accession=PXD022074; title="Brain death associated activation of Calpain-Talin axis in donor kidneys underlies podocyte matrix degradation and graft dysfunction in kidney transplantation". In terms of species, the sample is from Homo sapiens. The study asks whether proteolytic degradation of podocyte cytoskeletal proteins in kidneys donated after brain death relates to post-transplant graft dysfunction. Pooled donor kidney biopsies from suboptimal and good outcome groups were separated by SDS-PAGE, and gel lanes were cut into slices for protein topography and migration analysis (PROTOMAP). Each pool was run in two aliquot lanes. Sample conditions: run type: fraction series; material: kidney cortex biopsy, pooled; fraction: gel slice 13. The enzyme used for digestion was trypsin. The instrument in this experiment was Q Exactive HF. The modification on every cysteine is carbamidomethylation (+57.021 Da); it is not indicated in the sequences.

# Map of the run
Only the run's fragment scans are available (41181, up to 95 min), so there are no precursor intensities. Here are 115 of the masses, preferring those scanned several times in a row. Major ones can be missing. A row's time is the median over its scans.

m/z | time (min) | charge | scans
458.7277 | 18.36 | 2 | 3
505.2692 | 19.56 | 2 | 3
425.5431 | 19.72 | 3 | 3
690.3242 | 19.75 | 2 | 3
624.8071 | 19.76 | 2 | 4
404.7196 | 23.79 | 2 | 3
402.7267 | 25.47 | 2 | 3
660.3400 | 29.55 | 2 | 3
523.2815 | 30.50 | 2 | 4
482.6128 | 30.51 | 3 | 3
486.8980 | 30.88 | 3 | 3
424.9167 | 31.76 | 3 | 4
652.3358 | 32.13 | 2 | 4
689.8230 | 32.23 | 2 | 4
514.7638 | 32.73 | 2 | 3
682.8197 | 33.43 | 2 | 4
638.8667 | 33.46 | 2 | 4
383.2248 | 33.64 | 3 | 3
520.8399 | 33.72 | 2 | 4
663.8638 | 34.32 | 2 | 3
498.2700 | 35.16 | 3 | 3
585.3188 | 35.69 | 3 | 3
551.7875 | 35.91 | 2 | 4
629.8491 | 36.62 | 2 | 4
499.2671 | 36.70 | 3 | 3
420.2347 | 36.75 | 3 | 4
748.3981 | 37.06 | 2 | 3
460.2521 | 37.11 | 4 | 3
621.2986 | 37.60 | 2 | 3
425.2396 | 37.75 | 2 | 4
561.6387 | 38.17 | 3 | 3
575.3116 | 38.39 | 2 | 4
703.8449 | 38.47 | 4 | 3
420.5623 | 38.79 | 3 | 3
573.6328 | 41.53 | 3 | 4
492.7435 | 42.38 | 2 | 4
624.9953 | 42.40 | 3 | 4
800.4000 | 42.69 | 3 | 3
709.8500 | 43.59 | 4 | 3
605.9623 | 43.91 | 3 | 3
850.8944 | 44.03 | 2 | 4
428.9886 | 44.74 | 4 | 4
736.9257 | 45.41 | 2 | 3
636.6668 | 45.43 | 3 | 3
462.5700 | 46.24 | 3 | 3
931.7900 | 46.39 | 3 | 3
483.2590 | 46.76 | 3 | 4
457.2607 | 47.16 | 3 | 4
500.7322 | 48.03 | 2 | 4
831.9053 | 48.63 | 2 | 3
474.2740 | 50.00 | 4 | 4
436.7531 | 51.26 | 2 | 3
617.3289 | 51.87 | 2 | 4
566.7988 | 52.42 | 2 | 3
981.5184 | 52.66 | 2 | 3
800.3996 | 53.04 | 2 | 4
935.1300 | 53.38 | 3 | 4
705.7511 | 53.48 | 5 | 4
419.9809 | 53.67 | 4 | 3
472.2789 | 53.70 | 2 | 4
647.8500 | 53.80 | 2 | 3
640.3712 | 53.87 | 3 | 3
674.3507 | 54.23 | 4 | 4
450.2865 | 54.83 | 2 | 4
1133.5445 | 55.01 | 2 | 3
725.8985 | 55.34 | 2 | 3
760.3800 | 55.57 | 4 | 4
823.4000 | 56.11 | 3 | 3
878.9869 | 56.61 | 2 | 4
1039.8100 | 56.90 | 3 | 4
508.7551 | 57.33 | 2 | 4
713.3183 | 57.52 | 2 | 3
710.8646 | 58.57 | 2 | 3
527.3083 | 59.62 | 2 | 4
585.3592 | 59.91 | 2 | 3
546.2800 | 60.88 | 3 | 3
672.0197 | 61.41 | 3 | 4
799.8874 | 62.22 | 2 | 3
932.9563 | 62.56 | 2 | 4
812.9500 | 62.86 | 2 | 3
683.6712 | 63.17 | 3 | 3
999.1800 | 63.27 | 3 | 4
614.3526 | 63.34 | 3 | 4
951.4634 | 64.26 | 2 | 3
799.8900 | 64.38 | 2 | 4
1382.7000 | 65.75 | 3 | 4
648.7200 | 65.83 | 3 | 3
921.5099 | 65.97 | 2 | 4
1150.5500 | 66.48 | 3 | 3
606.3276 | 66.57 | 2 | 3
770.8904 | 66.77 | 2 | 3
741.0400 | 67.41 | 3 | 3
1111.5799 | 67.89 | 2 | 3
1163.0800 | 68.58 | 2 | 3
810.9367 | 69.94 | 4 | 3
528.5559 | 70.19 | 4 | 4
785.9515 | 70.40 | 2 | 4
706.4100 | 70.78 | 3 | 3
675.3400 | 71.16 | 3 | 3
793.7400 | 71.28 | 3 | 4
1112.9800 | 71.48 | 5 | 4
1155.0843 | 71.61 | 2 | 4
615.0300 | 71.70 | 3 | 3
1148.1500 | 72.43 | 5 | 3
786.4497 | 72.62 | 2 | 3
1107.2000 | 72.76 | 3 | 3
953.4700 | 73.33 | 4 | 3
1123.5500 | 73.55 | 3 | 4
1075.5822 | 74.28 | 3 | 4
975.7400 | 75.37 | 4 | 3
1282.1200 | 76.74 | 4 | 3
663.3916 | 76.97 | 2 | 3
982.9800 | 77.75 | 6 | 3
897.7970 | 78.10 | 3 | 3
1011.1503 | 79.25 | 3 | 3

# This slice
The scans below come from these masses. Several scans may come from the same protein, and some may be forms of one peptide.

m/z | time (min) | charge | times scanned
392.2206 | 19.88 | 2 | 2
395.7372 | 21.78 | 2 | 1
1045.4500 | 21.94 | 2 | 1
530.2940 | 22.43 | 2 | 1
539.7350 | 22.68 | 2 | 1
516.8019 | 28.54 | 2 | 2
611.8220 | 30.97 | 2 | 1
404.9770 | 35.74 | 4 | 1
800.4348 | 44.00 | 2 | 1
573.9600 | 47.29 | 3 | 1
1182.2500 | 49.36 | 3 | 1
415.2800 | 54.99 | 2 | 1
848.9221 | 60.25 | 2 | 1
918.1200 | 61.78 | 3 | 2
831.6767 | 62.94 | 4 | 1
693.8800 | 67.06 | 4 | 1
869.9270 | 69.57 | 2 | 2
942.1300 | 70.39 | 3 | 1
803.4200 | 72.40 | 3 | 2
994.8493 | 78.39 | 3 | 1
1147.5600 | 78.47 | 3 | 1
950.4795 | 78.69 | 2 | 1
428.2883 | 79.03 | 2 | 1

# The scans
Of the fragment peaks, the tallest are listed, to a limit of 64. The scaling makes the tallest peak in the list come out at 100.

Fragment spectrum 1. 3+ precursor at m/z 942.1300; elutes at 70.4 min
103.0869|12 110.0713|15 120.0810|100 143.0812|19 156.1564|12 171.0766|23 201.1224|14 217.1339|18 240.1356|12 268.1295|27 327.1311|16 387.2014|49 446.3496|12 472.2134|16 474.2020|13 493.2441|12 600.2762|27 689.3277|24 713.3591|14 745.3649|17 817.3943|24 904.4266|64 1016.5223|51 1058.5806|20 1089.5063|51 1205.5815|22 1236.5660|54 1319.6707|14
Peak labels:
imm F: 120.0810
a2: 143.0812
b2: 171.0766
y2-NH3: 201.1224
a3: 240.1356
b3: 268.1295
internal-PDN: 327.1311
y3-NH3: 387.2014
b5: 472.2134
b6: 600.2762
y6: 689.3277
b7: 713.3591
b13++: 745.3649
y8: 817.3943
y9: 904.4266
b9: 1016.5223
y11: 1089.5063
y22++: 1205.5815
y12: 1236.5660
Peptide: (+26)-SGPFGQIFRPDNFVFGQSGAGNNWAK
Confidence: 90%
Source protein: Tubulin beta-4B chain (TUBB4B, P68371) (or a close relative)

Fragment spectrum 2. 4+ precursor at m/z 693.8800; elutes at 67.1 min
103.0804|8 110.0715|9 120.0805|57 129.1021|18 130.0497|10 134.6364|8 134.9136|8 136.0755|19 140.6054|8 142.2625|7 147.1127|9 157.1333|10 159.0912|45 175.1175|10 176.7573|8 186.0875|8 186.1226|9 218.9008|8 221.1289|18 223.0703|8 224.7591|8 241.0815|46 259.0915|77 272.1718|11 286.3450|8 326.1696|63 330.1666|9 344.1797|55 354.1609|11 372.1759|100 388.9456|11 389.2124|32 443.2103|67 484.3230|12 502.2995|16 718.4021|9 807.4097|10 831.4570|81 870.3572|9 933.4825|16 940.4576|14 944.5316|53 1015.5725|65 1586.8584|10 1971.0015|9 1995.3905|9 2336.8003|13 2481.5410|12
Peak labels:
imm H: 110.0715
imm F: 120.0805
imm Y: 136.0755
imm W: 159.0912
y1: 175.1175
b2-H2O: 241.0815
b2: 259.0915
a3: 344.1797
b3-H2O: 354.1609
b3: 372.1759
y6: 831.4570
y7: 944.5316
Peptide: EELPLWETFVALYHVLRMLQQR with an M+1 precursor
Confidence: 60%
Source protein: WD repeat-containing protein 87 (WDR87, Q6ZQQ6), if the peptide is right

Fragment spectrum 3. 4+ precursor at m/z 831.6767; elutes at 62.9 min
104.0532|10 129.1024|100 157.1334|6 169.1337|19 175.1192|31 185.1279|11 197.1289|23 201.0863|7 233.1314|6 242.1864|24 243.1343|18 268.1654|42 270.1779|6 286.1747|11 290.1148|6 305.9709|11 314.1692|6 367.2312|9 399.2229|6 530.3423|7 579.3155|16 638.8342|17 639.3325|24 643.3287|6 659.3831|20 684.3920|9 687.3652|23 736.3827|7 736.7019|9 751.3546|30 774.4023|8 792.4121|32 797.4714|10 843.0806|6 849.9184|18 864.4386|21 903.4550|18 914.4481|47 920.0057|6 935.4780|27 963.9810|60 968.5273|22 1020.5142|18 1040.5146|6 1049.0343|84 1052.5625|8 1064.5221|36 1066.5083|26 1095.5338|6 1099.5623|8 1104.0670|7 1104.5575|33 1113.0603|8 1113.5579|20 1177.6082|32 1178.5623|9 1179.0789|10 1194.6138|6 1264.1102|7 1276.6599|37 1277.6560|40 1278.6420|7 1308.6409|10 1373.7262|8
Peak labels: no ion series assigned
Peptide: not identified

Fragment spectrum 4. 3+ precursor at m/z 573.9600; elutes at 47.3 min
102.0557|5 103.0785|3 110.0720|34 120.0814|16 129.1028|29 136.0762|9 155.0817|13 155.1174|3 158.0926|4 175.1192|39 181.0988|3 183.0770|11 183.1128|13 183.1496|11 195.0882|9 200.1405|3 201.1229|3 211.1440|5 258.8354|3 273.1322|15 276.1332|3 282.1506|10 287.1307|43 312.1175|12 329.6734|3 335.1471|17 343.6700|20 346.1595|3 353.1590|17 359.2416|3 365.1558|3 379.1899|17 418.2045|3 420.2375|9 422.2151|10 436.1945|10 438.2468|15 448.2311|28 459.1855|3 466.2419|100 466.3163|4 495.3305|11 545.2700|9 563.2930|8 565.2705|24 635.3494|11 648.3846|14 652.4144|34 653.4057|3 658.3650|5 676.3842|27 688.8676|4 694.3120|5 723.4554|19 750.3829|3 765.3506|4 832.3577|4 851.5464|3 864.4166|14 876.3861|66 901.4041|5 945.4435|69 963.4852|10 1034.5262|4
Peak labels:
imm E: 102.0557
imm H: 110.0720
imm F: 120.0814
y1-NH3: 158.0926
y1: 175.1192
b5++: 287.1307
b6++: 343.6700
y3: 359.2416
b3: 365.1558
b7++: 379.1899
b4: 436.1945
y5: 635.3494
y6: 750.3829
y7: 864.4166
y8: 963.4852
y9: 1034.5262
Peptide: RGEAHLAVNDFELAR plus a sodium ion in place of a proton (+21.982 Da), site not determined
Confidence: 90%
Source protein: Peptidyl-prolyl cis-trans isomerase FKBP4 (FKBP4, Q02790)

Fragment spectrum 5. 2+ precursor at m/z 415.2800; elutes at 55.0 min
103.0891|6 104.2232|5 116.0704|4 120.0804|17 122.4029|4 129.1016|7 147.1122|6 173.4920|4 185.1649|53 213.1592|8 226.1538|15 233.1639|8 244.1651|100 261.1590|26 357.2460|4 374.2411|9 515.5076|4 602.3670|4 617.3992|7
Peak labels:
imm F: 120.0804
y1-H2O: 129.1016
y1: 147.1122
a2: 185.1649
b2: 213.1592
y2-H2O: 226.1538
internal-LF-CO: 233.1639
y2: 244.1651
internal-LF: 261.1590
y3: 357.2460
internal-LFL: 374.2411
y5: 617.3992
Peptide: VLFLIPK
Confidence: 99%
Source protein: Serine/threonine-protein kinase 24 (STK24, Q9Y6E0) (or a close relative)

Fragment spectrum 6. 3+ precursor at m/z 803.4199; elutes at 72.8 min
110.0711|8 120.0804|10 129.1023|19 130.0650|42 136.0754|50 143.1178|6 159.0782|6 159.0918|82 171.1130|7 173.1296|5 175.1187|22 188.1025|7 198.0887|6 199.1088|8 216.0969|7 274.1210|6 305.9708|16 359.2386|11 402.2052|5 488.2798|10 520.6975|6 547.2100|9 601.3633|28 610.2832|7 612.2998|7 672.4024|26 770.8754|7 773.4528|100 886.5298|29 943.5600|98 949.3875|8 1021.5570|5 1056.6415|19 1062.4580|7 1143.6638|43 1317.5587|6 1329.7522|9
Peak labels:
imm Y: 136.0754
internal-LG-CO: 143.1178
imm W: 159.0918
internal-LG: 171.1130
y1: 175.1187
a2: 188.1025
b2-H2O: 198.0887
b2: 216.0969
y3: 359.2386
y4: 488.2798
b5-H2O: 547.2100
y5: 601.3633
y6: 672.4024
y7: 773.4528
y8: 886.5298
y9: 943.5600
b9-NH3: 949.3875
y10: 1056.6415
b10-NH3: 1062.4580
y11: 1143.6638
y12: 1329.7522
Peptide: QSAYDSKADIWSLGITAIELAR
Confidence: 99%
Source protein: Serine/threonine-protein kinase 24 (STK24, Q9Y6E0)

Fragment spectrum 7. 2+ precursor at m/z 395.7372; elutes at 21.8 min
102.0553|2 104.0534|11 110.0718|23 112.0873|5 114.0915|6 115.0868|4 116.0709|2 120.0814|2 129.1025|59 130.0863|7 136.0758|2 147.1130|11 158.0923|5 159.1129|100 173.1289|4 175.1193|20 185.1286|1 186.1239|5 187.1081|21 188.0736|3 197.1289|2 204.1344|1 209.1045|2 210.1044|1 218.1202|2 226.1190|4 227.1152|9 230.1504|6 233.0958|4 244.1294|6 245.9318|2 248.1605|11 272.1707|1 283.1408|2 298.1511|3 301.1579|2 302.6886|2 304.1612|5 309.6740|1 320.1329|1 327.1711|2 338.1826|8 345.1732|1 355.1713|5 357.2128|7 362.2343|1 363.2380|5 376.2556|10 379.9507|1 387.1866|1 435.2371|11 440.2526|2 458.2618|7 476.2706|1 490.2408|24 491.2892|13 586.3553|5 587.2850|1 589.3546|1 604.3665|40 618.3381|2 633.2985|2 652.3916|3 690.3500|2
Peak labels:
y1-H2O: 129.1025
y1-NH3: 130.0863
y1: 147.1130
a2: 159.1129
b2: 187.1081
y2-H2O: 230.1504
internal-DK: 244.1294
y2: 248.1605
y5++: 302.6886
internal-LDK: 357.2128
y3: 376.2556
internal-LDKT: 458.2618
y5-H2O: 586.3553
y5: 604.3665
Peptide: SVLDKTK
Confidence: 95%
Source protein: Protein PRRC1 (PRRC1, Q96M27)

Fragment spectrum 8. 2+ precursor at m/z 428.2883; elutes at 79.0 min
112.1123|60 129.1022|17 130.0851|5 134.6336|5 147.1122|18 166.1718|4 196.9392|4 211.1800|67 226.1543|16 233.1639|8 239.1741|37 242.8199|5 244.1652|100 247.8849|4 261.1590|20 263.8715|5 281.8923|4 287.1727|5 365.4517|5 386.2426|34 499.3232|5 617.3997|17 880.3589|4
Against scan 5, this peptide measures about 26.02 Da heavier. Recurring here: that scan's y1, y2 and y5. Shifted by that mass: that scan's b2 to 239.1741.
Peak labels:
y1-H2O: 129.1022
y1-NH3: 130.0851
y1: 147.1122
a2: 211.1800
y2-H2O: 226.1543
internal-LF-CO: 233.1639
b2: 239.1741
y2: 244.1652
internal-LF: 261.1590
b3: 386.2426
b4: 499.3232
y5: 617.3997
Peptide: (+26)-VLFLIPK
Confidence: 90%
Source protein: Serine/threonine-protein kinase 24 (STK24, Q9Y6E0) (or a close relative)

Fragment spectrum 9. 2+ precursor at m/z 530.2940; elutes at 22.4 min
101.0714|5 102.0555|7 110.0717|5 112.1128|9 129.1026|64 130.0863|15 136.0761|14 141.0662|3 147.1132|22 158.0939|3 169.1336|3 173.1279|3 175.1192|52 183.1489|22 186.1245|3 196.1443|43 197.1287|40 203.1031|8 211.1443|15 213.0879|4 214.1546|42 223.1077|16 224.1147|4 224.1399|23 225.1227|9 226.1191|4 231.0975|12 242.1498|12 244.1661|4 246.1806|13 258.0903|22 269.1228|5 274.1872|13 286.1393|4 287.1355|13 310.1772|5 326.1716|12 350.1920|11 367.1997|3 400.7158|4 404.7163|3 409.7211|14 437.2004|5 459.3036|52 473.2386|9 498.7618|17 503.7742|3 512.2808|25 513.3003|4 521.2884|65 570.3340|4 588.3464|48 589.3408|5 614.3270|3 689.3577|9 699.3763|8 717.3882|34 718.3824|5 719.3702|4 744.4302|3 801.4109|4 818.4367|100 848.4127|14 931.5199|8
Peak labels:
a1: 101.0714
imm E: 102.0555
y1-NH3: 158.0939
y1: 175.1192
internal-GK: 186.1245
internal-TE-CO: 203.1031
internal-TE-H2O: 213.0879
a2: 214.1546
b2-H2O: 224.1399
b2-NH3: 225.1227
internal-TE: 231.0975
b2: 242.1498
y2: 274.1872
b3-NH3: 326.1716
y6-H2O++: 350.1920
y7-H2O++: 400.7158
y7++: 409.7211
y4: 459.3036
precursor-H2O++: 521.2884
y5-H2O: 570.3340
y5: 588.3464
y6-H2O: 699.3763
y6: 717.3882
y7-NH3: 801.4109
y7: 818.4367
y8: 931.5199
Peptide: QLTEEGKVR
Confidence: 99%
Source protein: Protein FAM151A (FAM151A, Q8WW52)

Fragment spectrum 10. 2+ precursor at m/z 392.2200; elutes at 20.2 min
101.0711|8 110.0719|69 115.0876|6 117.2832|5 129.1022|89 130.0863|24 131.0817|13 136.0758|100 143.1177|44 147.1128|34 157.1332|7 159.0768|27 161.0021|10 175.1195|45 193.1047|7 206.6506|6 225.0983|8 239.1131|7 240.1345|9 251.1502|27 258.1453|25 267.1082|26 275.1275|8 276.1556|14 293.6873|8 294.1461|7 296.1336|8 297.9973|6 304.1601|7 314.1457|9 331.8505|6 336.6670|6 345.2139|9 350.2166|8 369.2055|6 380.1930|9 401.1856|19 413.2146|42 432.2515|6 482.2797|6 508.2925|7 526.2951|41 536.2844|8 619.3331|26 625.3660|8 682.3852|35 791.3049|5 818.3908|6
Peak labels:
imm H: 110.0719
y1-H2O: 129.1022
y1-NH3: 130.0863
a2: 131.0817
y1: 147.1128
b2: 159.0768
b3-H2O: 240.1345
b3: 258.1453
y2: 276.1556
internal-VIH: 350.2166
internal-IHE: 380.1930
y3: 413.2146
b5: 508.2925
y4: 526.2951
y5: 625.3660
y6: 682.3852
Peptide: TGVIHEK
Confidence: 99%
Source protein: Protein PRRC1 (PRRC1, Q96M27)

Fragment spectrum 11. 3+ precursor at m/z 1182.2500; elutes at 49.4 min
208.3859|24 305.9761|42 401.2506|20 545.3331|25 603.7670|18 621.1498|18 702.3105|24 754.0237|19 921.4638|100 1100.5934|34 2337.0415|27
Peak labels:
y5: 545.3331
b12++: 603.7670
b14-H2O++: 702.3105
y17++: 921.4638
y10: 1100.5934
Peptide: TAEEMKATESGAQSAPLPMEGVDISPKQDEGVLK with an M+1 precursor
Confidence: 60%
Source protein: Peptidyl-prolyl cis-trans isomerase FKBP4 (FKBP4, Q02790), if the peptide is right

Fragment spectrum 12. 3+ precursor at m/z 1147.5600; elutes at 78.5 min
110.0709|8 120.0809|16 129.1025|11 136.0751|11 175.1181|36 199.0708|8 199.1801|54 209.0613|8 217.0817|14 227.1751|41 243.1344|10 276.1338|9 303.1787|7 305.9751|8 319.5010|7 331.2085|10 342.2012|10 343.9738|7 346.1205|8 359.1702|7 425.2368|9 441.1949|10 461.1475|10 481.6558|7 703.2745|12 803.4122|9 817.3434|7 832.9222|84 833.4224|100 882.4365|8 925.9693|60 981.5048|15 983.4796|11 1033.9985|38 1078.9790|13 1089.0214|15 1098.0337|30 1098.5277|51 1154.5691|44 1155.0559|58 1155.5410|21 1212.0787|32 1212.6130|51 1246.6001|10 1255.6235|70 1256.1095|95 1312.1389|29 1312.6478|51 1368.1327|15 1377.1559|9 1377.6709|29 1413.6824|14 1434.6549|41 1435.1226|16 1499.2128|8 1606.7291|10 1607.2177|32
Peak labels:
imm F: 120.0809
y1: 175.1181
internal-DT-H2O: 199.0708
a2: 199.1801
internal-DT: 217.0817
b2: 227.1751
internal-EL: 243.1344
b3: 342.2012
internal-DTE: 346.1205
b4-H2O: 425.2368
internal-DTED: 461.1475
y14++: 832.9222
y14++ 13C: 833.4224
y15++: 882.4365
y16++: 925.9693
y8: 981.5048
y17++: 983.4796
y18++: 1033.9985
y19-H2O++: 1089.0214
y19++: 1098.0337
y19++ 13C: 1098.5277
y20++: 1154.5691
y21++: 1212.0787
y22-H2O++: 1246.6001
y22++: 1255.6235
y23++: 1312.1389
y23++ 13C: 1312.6478
y24-NH3++: 1368.1327
y28++: 1606.7291
y28++ 13C: 1607.2177
Peptide: LLDTEDELSDIQTDSVPSEVRDWLASTFTR with an M+2 precursor
Confidence: 80%
Close rivals: LLDTEDELSDIQ(deam)TDSVPSEVRDWLASTFTR with an M+1 precursor (confidence 10%)
Source protein: Dual specificity calcium/calmodulin-dependent 3',5'-cyclic nucleotide phosphodiesterase 1A (PDE1A, P54750)

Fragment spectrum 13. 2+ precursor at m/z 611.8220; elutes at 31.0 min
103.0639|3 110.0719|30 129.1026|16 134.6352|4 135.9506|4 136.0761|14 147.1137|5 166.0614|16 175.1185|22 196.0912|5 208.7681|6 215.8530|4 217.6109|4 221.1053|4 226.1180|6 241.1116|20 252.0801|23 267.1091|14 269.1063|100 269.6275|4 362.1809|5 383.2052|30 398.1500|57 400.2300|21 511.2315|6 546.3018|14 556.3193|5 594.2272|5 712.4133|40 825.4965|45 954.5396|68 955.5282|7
Peak labels:
imm H: 110.0719
y1: 175.1185
internal-PQ: 226.1180
a2: 241.1116
internal-HE: 267.1091
b2: 269.1063
y3-NH3: 383.2052
b3: 398.1500
y3: 400.2300
b4: 511.2315
y10++: 546.3018
y5: 556.3193
y7: 712.4133
y8: 825.4965
y9: 954.5396
Peptide: MHELVGGVPQR
Confidence: 99%
Source protein: Protein FAM151A (FAM151A, Q8WW52)

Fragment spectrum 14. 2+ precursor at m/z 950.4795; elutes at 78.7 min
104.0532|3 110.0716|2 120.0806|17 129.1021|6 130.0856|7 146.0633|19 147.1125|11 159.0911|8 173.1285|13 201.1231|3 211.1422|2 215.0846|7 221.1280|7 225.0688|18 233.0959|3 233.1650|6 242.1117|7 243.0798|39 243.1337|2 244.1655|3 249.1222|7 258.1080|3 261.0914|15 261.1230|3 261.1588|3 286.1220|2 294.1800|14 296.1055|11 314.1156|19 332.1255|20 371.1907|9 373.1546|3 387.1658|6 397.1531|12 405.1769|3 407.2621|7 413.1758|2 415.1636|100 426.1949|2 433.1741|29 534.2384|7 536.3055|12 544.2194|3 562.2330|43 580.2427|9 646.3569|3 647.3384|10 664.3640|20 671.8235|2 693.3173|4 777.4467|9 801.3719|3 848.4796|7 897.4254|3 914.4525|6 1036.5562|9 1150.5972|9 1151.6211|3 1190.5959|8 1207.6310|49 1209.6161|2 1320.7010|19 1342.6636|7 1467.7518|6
Peak labels:
imm M: 104.0532
imm F: 120.0806
y1-H2O: 129.1021
y1-NH3: 130.0856
a1: 146.0633
y1: 147.1125
internal-TF-CO: 221.1280
a2: 233.0959
internal-FI-CO: 233.1650
b2-H2O: 243.0798
internal-EL: 243.1337
internal-TF: 249.1222
internal-QE: 258.1080
b2: 261.0914
internal-FI: 261.1588
y2: 294.1800
b3-H2O: 314.1156
b3: 332.1255
internal-IQE: 371.1907
a4: 405.1769
y3: 407.2621
b4-H2O: 415.1636
b4: 433.1741
y4: 536.3055
b5-H2O: 562.2330
b5: 580.2427
y5-H2O: 646.3569
y5-NH3: 647.3384
y5: 664.3640
b6: 693.3173
y6: 777.4467
y7: 848.4796
y9: 1036.5562
y10: 1150.5972
y11-NH3: 1190.5959
y11: 1207.6310
y12: 1320.7010
Peptide: (+26)-M(ox)SATFIGNSTAIQELFK
Confidence: 90%
Source protein: Tubulin beta-4B chain (TUBB4B, P68371) (or a close relative)

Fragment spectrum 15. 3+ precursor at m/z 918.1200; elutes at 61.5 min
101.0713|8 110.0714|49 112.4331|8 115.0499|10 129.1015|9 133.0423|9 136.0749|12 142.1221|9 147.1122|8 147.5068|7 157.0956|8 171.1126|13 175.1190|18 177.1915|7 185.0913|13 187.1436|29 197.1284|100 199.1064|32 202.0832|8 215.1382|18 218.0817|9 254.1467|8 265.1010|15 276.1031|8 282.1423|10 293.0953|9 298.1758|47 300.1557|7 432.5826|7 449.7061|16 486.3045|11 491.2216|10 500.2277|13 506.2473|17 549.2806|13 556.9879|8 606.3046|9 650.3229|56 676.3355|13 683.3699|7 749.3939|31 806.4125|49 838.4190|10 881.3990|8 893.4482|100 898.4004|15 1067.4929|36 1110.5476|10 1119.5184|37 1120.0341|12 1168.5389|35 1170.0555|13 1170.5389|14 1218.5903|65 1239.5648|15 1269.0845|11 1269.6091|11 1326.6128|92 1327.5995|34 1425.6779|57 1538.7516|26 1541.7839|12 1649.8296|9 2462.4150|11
Peak labels:
imm H: 110.0714
internal-GV-CO: 129.1015
imm C(cam): 133.0423
imm Y: 136.0749
internal-GV: 157.0956
internal-TP-CO: 171.1126
y1: 175.1190
a2: 187.1436
b2-H2O: 197.1284
internal-TP: 199.1064
b2: 215.1382
internal-TTP-H2O: 282.1423
b3-H2O: 298.1758
internal-TTP: 300.1557
y4: 549.2806
y5: 650.3229
y6: 749.3939
y7: 806.4125
y8: 893.4482
y20++: 1120.0341
y21++: 1170.5389
y23++: 1269.6091
y12: 1327.5995
Peptide: LTTPTYGDLNHLVS(fo)ATM(ox)SGVTTCLR
Confidence: 30%
Close rivals: LTTPTYGDLNHLVSAT(fo)M(ox)SGVTTCLR (confidence 10%)
Source protein: Tubulin beta-4B chain (TUBB4B, P68371) (or a close relative), if the peptide is right

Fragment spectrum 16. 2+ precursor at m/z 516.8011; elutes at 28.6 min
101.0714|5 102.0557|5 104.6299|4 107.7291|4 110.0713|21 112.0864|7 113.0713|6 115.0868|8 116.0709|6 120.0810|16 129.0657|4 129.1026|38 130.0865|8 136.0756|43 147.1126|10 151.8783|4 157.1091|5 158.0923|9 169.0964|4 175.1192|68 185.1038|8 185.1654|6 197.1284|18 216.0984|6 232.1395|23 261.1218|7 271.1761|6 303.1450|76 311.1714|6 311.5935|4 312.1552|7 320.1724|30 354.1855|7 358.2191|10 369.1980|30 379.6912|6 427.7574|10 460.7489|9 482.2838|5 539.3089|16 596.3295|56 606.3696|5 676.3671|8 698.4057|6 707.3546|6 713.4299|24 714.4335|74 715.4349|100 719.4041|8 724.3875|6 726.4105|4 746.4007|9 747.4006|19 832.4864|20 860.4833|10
Peak labels: no ion series assigned
Peptide: no peptide assigned

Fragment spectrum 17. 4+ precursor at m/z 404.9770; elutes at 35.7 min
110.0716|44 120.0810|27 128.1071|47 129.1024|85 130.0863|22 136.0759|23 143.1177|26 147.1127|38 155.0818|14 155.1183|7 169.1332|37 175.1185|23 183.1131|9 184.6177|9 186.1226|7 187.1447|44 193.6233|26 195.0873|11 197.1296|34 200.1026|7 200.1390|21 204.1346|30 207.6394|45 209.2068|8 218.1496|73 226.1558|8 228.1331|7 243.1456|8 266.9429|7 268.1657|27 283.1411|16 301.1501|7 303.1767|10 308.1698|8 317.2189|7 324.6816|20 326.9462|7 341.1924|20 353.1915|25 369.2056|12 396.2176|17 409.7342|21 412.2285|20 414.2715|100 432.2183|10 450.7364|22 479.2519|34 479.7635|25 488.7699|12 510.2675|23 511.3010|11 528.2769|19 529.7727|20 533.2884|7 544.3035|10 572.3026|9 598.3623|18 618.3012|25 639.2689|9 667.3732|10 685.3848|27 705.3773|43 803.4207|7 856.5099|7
Peak labels:
imm H: 110.0716
y1-H2O: 129.1024
y1-NH3: 130.0863
y1: 147.1127
y2-H2O: 186.1226
b2: 200.1026
y2: 204.1346
b3-H2O: 283.1411
b3: 301.1501
internal-IGH: 308.1698
y6++: 324.6816
y3: 341.1924
y7++: 353.1915
y8++: 409.7342
y4: 412.2285
y10-H2O++: 479.7635
y10++: 488.7699
b5-H2O: 510.2675
y5: 511.3010
b5: 528.2769
y7: 705.3773
Peptide: QATINIGTIGHVAHGK
Confidence: 99%
Source protein: Eukaryotic translation initiation factor 2 subunit 3 (EIF2S3, P41091) (or a close relative)

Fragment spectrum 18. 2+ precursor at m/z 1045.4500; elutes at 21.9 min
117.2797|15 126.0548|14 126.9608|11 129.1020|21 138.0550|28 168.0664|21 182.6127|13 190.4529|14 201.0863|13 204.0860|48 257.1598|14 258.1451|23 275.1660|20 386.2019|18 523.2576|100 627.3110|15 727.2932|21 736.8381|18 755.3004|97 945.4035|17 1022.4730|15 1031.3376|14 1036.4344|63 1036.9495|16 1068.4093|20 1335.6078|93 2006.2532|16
Peak labels:
y1-H2O: 129.1020
b2: 201.0863
y2-H2O: 257.1598
y2-NH3: 258.1451
y2: 275.1660
y3-H2O: 386.2019
a8: 727.2932
y12++: 736.8381
b8: 755.3004
y17++: 945.4035
y8: 1022.4730
precursor-H2O++: 1036.4344
precursor-NH3++: 1036.9495
b11: 1068.4093
y11: 1335.6078
Peptide: AEASSGDHPTDTEMKEEQK
Confidence: 90%
Source protein: Peptidyl-prolyl cis-trans isomerase FKBP4 (FKBP4, Q02790)

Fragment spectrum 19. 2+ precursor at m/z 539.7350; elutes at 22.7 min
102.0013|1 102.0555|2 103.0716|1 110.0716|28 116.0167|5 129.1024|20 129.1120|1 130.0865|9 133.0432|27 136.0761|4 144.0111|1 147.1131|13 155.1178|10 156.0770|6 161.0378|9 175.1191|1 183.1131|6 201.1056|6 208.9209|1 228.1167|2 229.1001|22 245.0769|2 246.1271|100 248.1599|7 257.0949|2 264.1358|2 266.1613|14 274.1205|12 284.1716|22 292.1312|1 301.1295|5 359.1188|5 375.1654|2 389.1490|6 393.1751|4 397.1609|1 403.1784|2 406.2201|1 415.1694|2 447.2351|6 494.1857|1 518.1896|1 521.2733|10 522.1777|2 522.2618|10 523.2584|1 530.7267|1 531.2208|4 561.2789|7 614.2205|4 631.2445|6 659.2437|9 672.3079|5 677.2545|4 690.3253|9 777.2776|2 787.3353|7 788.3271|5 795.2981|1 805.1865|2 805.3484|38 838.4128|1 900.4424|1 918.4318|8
Peak labels:
imm E: 102.0555
imm H: 110.0716
y1-H2O: 129.1024
y1-NH3: 130.0865
a1: 133.0432
imm Y: 136.0761
y1: 147.1131
internal-DE: 245.0769
a2: 246.1271
y2-H2O: 266.1613
b2: 274.1205
y2: 284.1716
internal-YH: 301.1295
internal-DEN: 359.1188
b3: 389.1490
y6++: 403.1784
internal-NYH: 415.1694
y3: 447.2351
b4: 518.1896
precursor-H2O++: 530.7267
precursor-NH3++: 531.2208
y4: 561.2789
b5-H2O: 614.2205
y5-H2O: 672.3079
y5: 690.3253
y6-H2O: 787.3353
y6-NH3: 788.3271
b6: 795.2981
y6: 805.3484
y7: 918.4318
Peptide: CLDENYHK
Confidence: 99%
Source protein: Homogentisate 1,2-dioxygenase (HGD, Q93099)

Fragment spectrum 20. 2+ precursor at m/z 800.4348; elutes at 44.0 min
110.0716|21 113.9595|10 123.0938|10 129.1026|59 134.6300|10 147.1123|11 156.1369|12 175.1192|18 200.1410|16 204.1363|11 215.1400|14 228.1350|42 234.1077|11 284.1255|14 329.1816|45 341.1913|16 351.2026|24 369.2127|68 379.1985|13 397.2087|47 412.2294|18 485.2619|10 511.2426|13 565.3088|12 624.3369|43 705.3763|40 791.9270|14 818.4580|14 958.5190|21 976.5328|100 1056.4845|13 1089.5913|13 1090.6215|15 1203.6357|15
Against scan 17, the neutral mass is about 17.02 Da lighter. Shared peaks include that scan's y1, y2, y3, y4 and y7. Shifted by that mass: scan 17's b3 to 284.1255, b5 to 511.2426.
Peak labels:
imm H: 110.0716
y1-H2O: 129.1026
y1: 147.1123
internal-IN-CO: 200.1410
y2: 204.1363
internal-TI: 215.1400
internal-IN: 228.1350
b3: 284.1255
internal-TIN: 329.1816
y3: 341.1913
a4: 369.2127
b4-H2O: 379.1985
b4: 397.2087
y4: 412.2294
b5: 511.2426
b6: 624.3369
y7: 705.3763
precursor-NH3++: 791.9270
y8: 818.4580
y10-H2O: 958.5190
y10: 976.5328
y12: 1203.6357
Peptide: (pyro)-QATINIGTIGHVAHGK
Confidence: 99%
Source protein: Eukaryotic translation initiation factor 2 subunit 3 (EIF2S3, P41091) (or a close relative)

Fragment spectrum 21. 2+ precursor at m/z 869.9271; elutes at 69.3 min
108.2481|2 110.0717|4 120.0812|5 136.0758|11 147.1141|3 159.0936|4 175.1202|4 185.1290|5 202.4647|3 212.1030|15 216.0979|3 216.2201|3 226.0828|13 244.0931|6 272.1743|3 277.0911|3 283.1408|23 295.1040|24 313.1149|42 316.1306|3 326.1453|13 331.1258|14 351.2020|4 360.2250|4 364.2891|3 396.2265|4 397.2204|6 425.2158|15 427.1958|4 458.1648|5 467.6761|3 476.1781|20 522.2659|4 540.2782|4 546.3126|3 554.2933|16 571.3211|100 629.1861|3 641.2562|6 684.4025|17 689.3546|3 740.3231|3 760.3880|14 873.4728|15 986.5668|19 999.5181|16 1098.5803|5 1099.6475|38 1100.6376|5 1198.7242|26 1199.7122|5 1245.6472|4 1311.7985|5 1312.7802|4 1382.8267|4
Peak labels:
imm F: 120.0812
imm Y: 136.0758
y1: 147.1141
imm W: 159.0936
internal-PN: 212.1030
a2: 216.0979
b2-H2O: 226.0828
b2: 244.0931
b3-H2O: 313.1149
internal-EW: 316.1306
internal-PNN: 326.1453
b3: 331.1258
y3: 360.2250
internal-WIP: 397.2204
internal-PNNV: 425.2158
b4-H2O: 476.1781
y5-NH3: 554.2933
y5: 571.3211
b5: 641.2562
y6: 684.4025
b6: 740.3231
y8: 999.5181
y9: 1098.5803
y10: 1245.6472
Peptide: (ac)-NSSYFVEWIPNNVK
Confidence: 90%
Source protein: Tubulin beta-4B chain (TUBB4B, P68371) (or a close relative)

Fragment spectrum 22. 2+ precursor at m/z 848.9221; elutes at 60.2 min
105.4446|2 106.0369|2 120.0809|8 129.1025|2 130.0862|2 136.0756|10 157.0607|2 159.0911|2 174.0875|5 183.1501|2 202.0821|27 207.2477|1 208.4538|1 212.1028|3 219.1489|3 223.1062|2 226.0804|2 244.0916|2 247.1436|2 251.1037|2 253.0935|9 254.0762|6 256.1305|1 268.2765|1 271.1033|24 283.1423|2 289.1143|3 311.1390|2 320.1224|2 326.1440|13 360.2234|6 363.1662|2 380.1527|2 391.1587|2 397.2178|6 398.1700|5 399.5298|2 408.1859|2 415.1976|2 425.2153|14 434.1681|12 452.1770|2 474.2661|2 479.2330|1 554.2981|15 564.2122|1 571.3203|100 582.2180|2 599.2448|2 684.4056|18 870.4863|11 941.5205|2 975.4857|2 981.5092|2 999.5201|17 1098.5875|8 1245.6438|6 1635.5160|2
Compared with scan 21, this peptide measures about 42.01 Da lighter. The peaks in common include that scan's y3, y5, y6, y8 and y9. Shifted by that mass: scan 21's b2 to 202.0821, b3 to 289.1143, b5 to 599.2448.
Peak labels:
imm F: 120.0809
y1-H2O: 129.1025
y1-NH3: 130.0862
imm Y: 136.0756
imm W: 159.0911
a2: 174.0875
b2: 202.0821
internal-PN: 212.1028
internal-FV-CO: 219.1489
internal-SY-CO: 223.1062
internal-FV: 247.1436
internal-SY: 251.1037
b3-H2O: 271.1033
internal-YF-CO: 283.1423
b3: 289.1143
internal-YF: 311.1390
internal-PNN: 326.1440
y3: 360.2234
internal-SYF: 398.1700
internal-VEW: 415.1976
internal-PNNV: 425.2153
b4-H2O: 434.1681
b4: 452.1770
y4: 474.2661
y5-NH3: 554.2981
y5: 571.3203
b5-NH3: 582.2180
b5: 599.2448
y6: 684.4056
y7: 870.4863
y8-H2O: 981.5092
y8: 999.5201
y9: 1098.5875
Peptide: NSSYFVEWIPNNVK
Confidence: 99%
Source protein: Tubulin beta-4B chain (TUBB4B, P68371) (or a close relative)

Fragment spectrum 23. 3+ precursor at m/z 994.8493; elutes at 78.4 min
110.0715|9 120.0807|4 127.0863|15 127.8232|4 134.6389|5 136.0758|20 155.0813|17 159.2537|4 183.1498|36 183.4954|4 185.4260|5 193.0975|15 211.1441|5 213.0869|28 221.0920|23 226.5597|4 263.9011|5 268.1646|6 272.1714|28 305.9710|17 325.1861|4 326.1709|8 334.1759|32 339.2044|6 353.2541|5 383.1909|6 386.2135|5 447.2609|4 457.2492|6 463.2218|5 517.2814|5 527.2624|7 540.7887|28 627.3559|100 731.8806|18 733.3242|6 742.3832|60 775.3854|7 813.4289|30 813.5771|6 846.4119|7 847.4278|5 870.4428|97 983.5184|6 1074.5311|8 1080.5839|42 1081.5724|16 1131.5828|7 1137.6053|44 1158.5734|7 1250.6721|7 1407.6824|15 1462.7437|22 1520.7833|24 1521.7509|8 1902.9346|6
Peak labels:
imm H: 110.0715
imm F: 120.0807
internal-GP-CO: 127.0863
imm Y: 136.0758
internal-GP: 155.0813
internal-LP-CO: 183.1498
a2: 193.0975
internal-LP: 211.1441
internal-PD: 213.0869
b2: 221.0920
internal-LGP: 268.1646
y2: 272.1714
internal-GPIG: 325.1861
internal-LPD: 326.1709
b3: 334.1759
internal-PIGA: 339.2044
internal-PDLG: 383.1909
y3: 386.2135
b4: 447.2609
y4: 457.2492
internal-HFEL: 527.2624
y11++: 540.7887
y6: 627.3559
y15++: 731.8806
y7: 742.3832
y8: 813.4289
y9: 870.4428
y10: 983.5184
y11: 1080.5839
b10: 1131.5828
y12: 1137.6053
y13: 1250.6721
b12: 1407.6824
y15: 1462.7437
b13: 1520.7833
b17: 1902.9346
Peptide: GYILEVYGVHFELPDLGPIGAN(deam)GLANPR
Confidence: 99%
Source protein: Homogentisate 1,2-dioxygenase (HGD, Q93099)

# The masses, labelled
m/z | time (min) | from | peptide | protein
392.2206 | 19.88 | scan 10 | TGVIHEK | PRRC1
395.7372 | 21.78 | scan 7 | SVLDKTK | PRRC1
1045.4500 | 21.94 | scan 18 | AEASSGDHPTDTEMKEEQK | FKBP4
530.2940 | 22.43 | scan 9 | QLTEEGKVR | FAM151A
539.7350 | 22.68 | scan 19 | CLDENYHK | HGD
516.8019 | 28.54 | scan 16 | no label | -
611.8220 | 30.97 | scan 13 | MHELVGGVPQR | FAM151A
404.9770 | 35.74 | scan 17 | QATINIGTIGHVAHGK | EIF2S3 (or a close relative)
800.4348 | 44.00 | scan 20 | (pyro)-QATINIGTIGHVAHGK | EIF2S3 (or a close relative)
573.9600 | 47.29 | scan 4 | RGEAHLAVNDFELAR, carrying a sodium ion in place of a proton (+21.982 Da) at an undetermined site | FKBP4
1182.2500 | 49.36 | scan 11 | TAEEMKATESGAQSAPLPMEGVDISPKQDEGVLK with an M+1 precursor (uncertain) | FKBP4, if the peptide is right
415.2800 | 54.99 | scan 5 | VLFLIPK | STK24 (or a close relative)
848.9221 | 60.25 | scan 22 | NSSYFVEWIPNNVK | TUBB4B (or a close relative)
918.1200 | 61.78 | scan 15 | LTTPTYGDLNHLVS(fo)ATM(ox)SGVTTCLR (only a guess) | TUBB4B (or a close relative), if the peptide is right
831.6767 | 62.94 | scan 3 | no label | -
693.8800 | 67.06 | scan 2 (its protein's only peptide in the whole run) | EELPLWETFVALYHVLRMLQQR with an M+1 precursor (uncertain) | WDR87, if the peptide is right (rests on one peptide)
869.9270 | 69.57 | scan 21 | (ac)-NSSYFVEWIPNNVK | TUBB4B (or a close relative)
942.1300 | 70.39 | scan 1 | (+26)-SGPFGQIFRPDNFVFGQSGAGNNWAK | TUBB4B (or a close relative)
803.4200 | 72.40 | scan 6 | QSAYDSKADIWSLGITAIELAR | STK24
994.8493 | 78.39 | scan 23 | GYILEVYGVHFELPDLGPIGAN(deam)GLANPR | HGD
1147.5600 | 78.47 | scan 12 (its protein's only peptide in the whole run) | LLDTEDELSDIQTDSVPSEVRDWLASTFTR with an M+2 precursor (uncertain) | PDE1A (rests on one peptide)
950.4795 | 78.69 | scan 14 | (+26)-M(ox)SATFIGNSTAIQELFK | TUBB4B (or a close relative)
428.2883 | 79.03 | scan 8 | (+26)-VLFLIPK | STK24 (or a close relative)

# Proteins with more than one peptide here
- Scans 1, 14, 21 and 22: 3 peptides of Tubulin beta-4B chain (TUBB4B, P68371). These scans cover residues 78-103, 337-350 and 363-379 of its 445 residues. Each could also come from a close relative. Scan 15 may belong here too.
- Scans 4 and 18: 2 peptides of Peptidyl-prolyl cis-trans isomerase FKBP4 (FKBP4, Q02790). These scans cover residues 359-373 and 427-445 of its 459 residues. Scan 11 may belong here too.
- Scans 5, 6 and 8: 2 peptides of Serine/threonine-protein kinase 24 (STK24, Q9Y6E0). These scans cover residues 205-226 and 239-245 of its 443 residues. 1 of the peptides could also come from a close relative.
- Scans 7 and 10: 2 peptides of Protein PRRC1 (PRRC1, Q96M27). These scans cover residues 228-234 and 319-325 of its 445 residues.
- Scans 9 and 13: 2 peptides of Protein FAM151A (FAM151A, Q8WW52). These scans cover residues 159-167 and 231-241 of its 585 residues.
- Scans 19 and 23: 2 peptides of Homogentisate 1,2-dioxygenase (HGD, Q93099). These scans cover residues 198-225 and 418-425 of its 445 residues.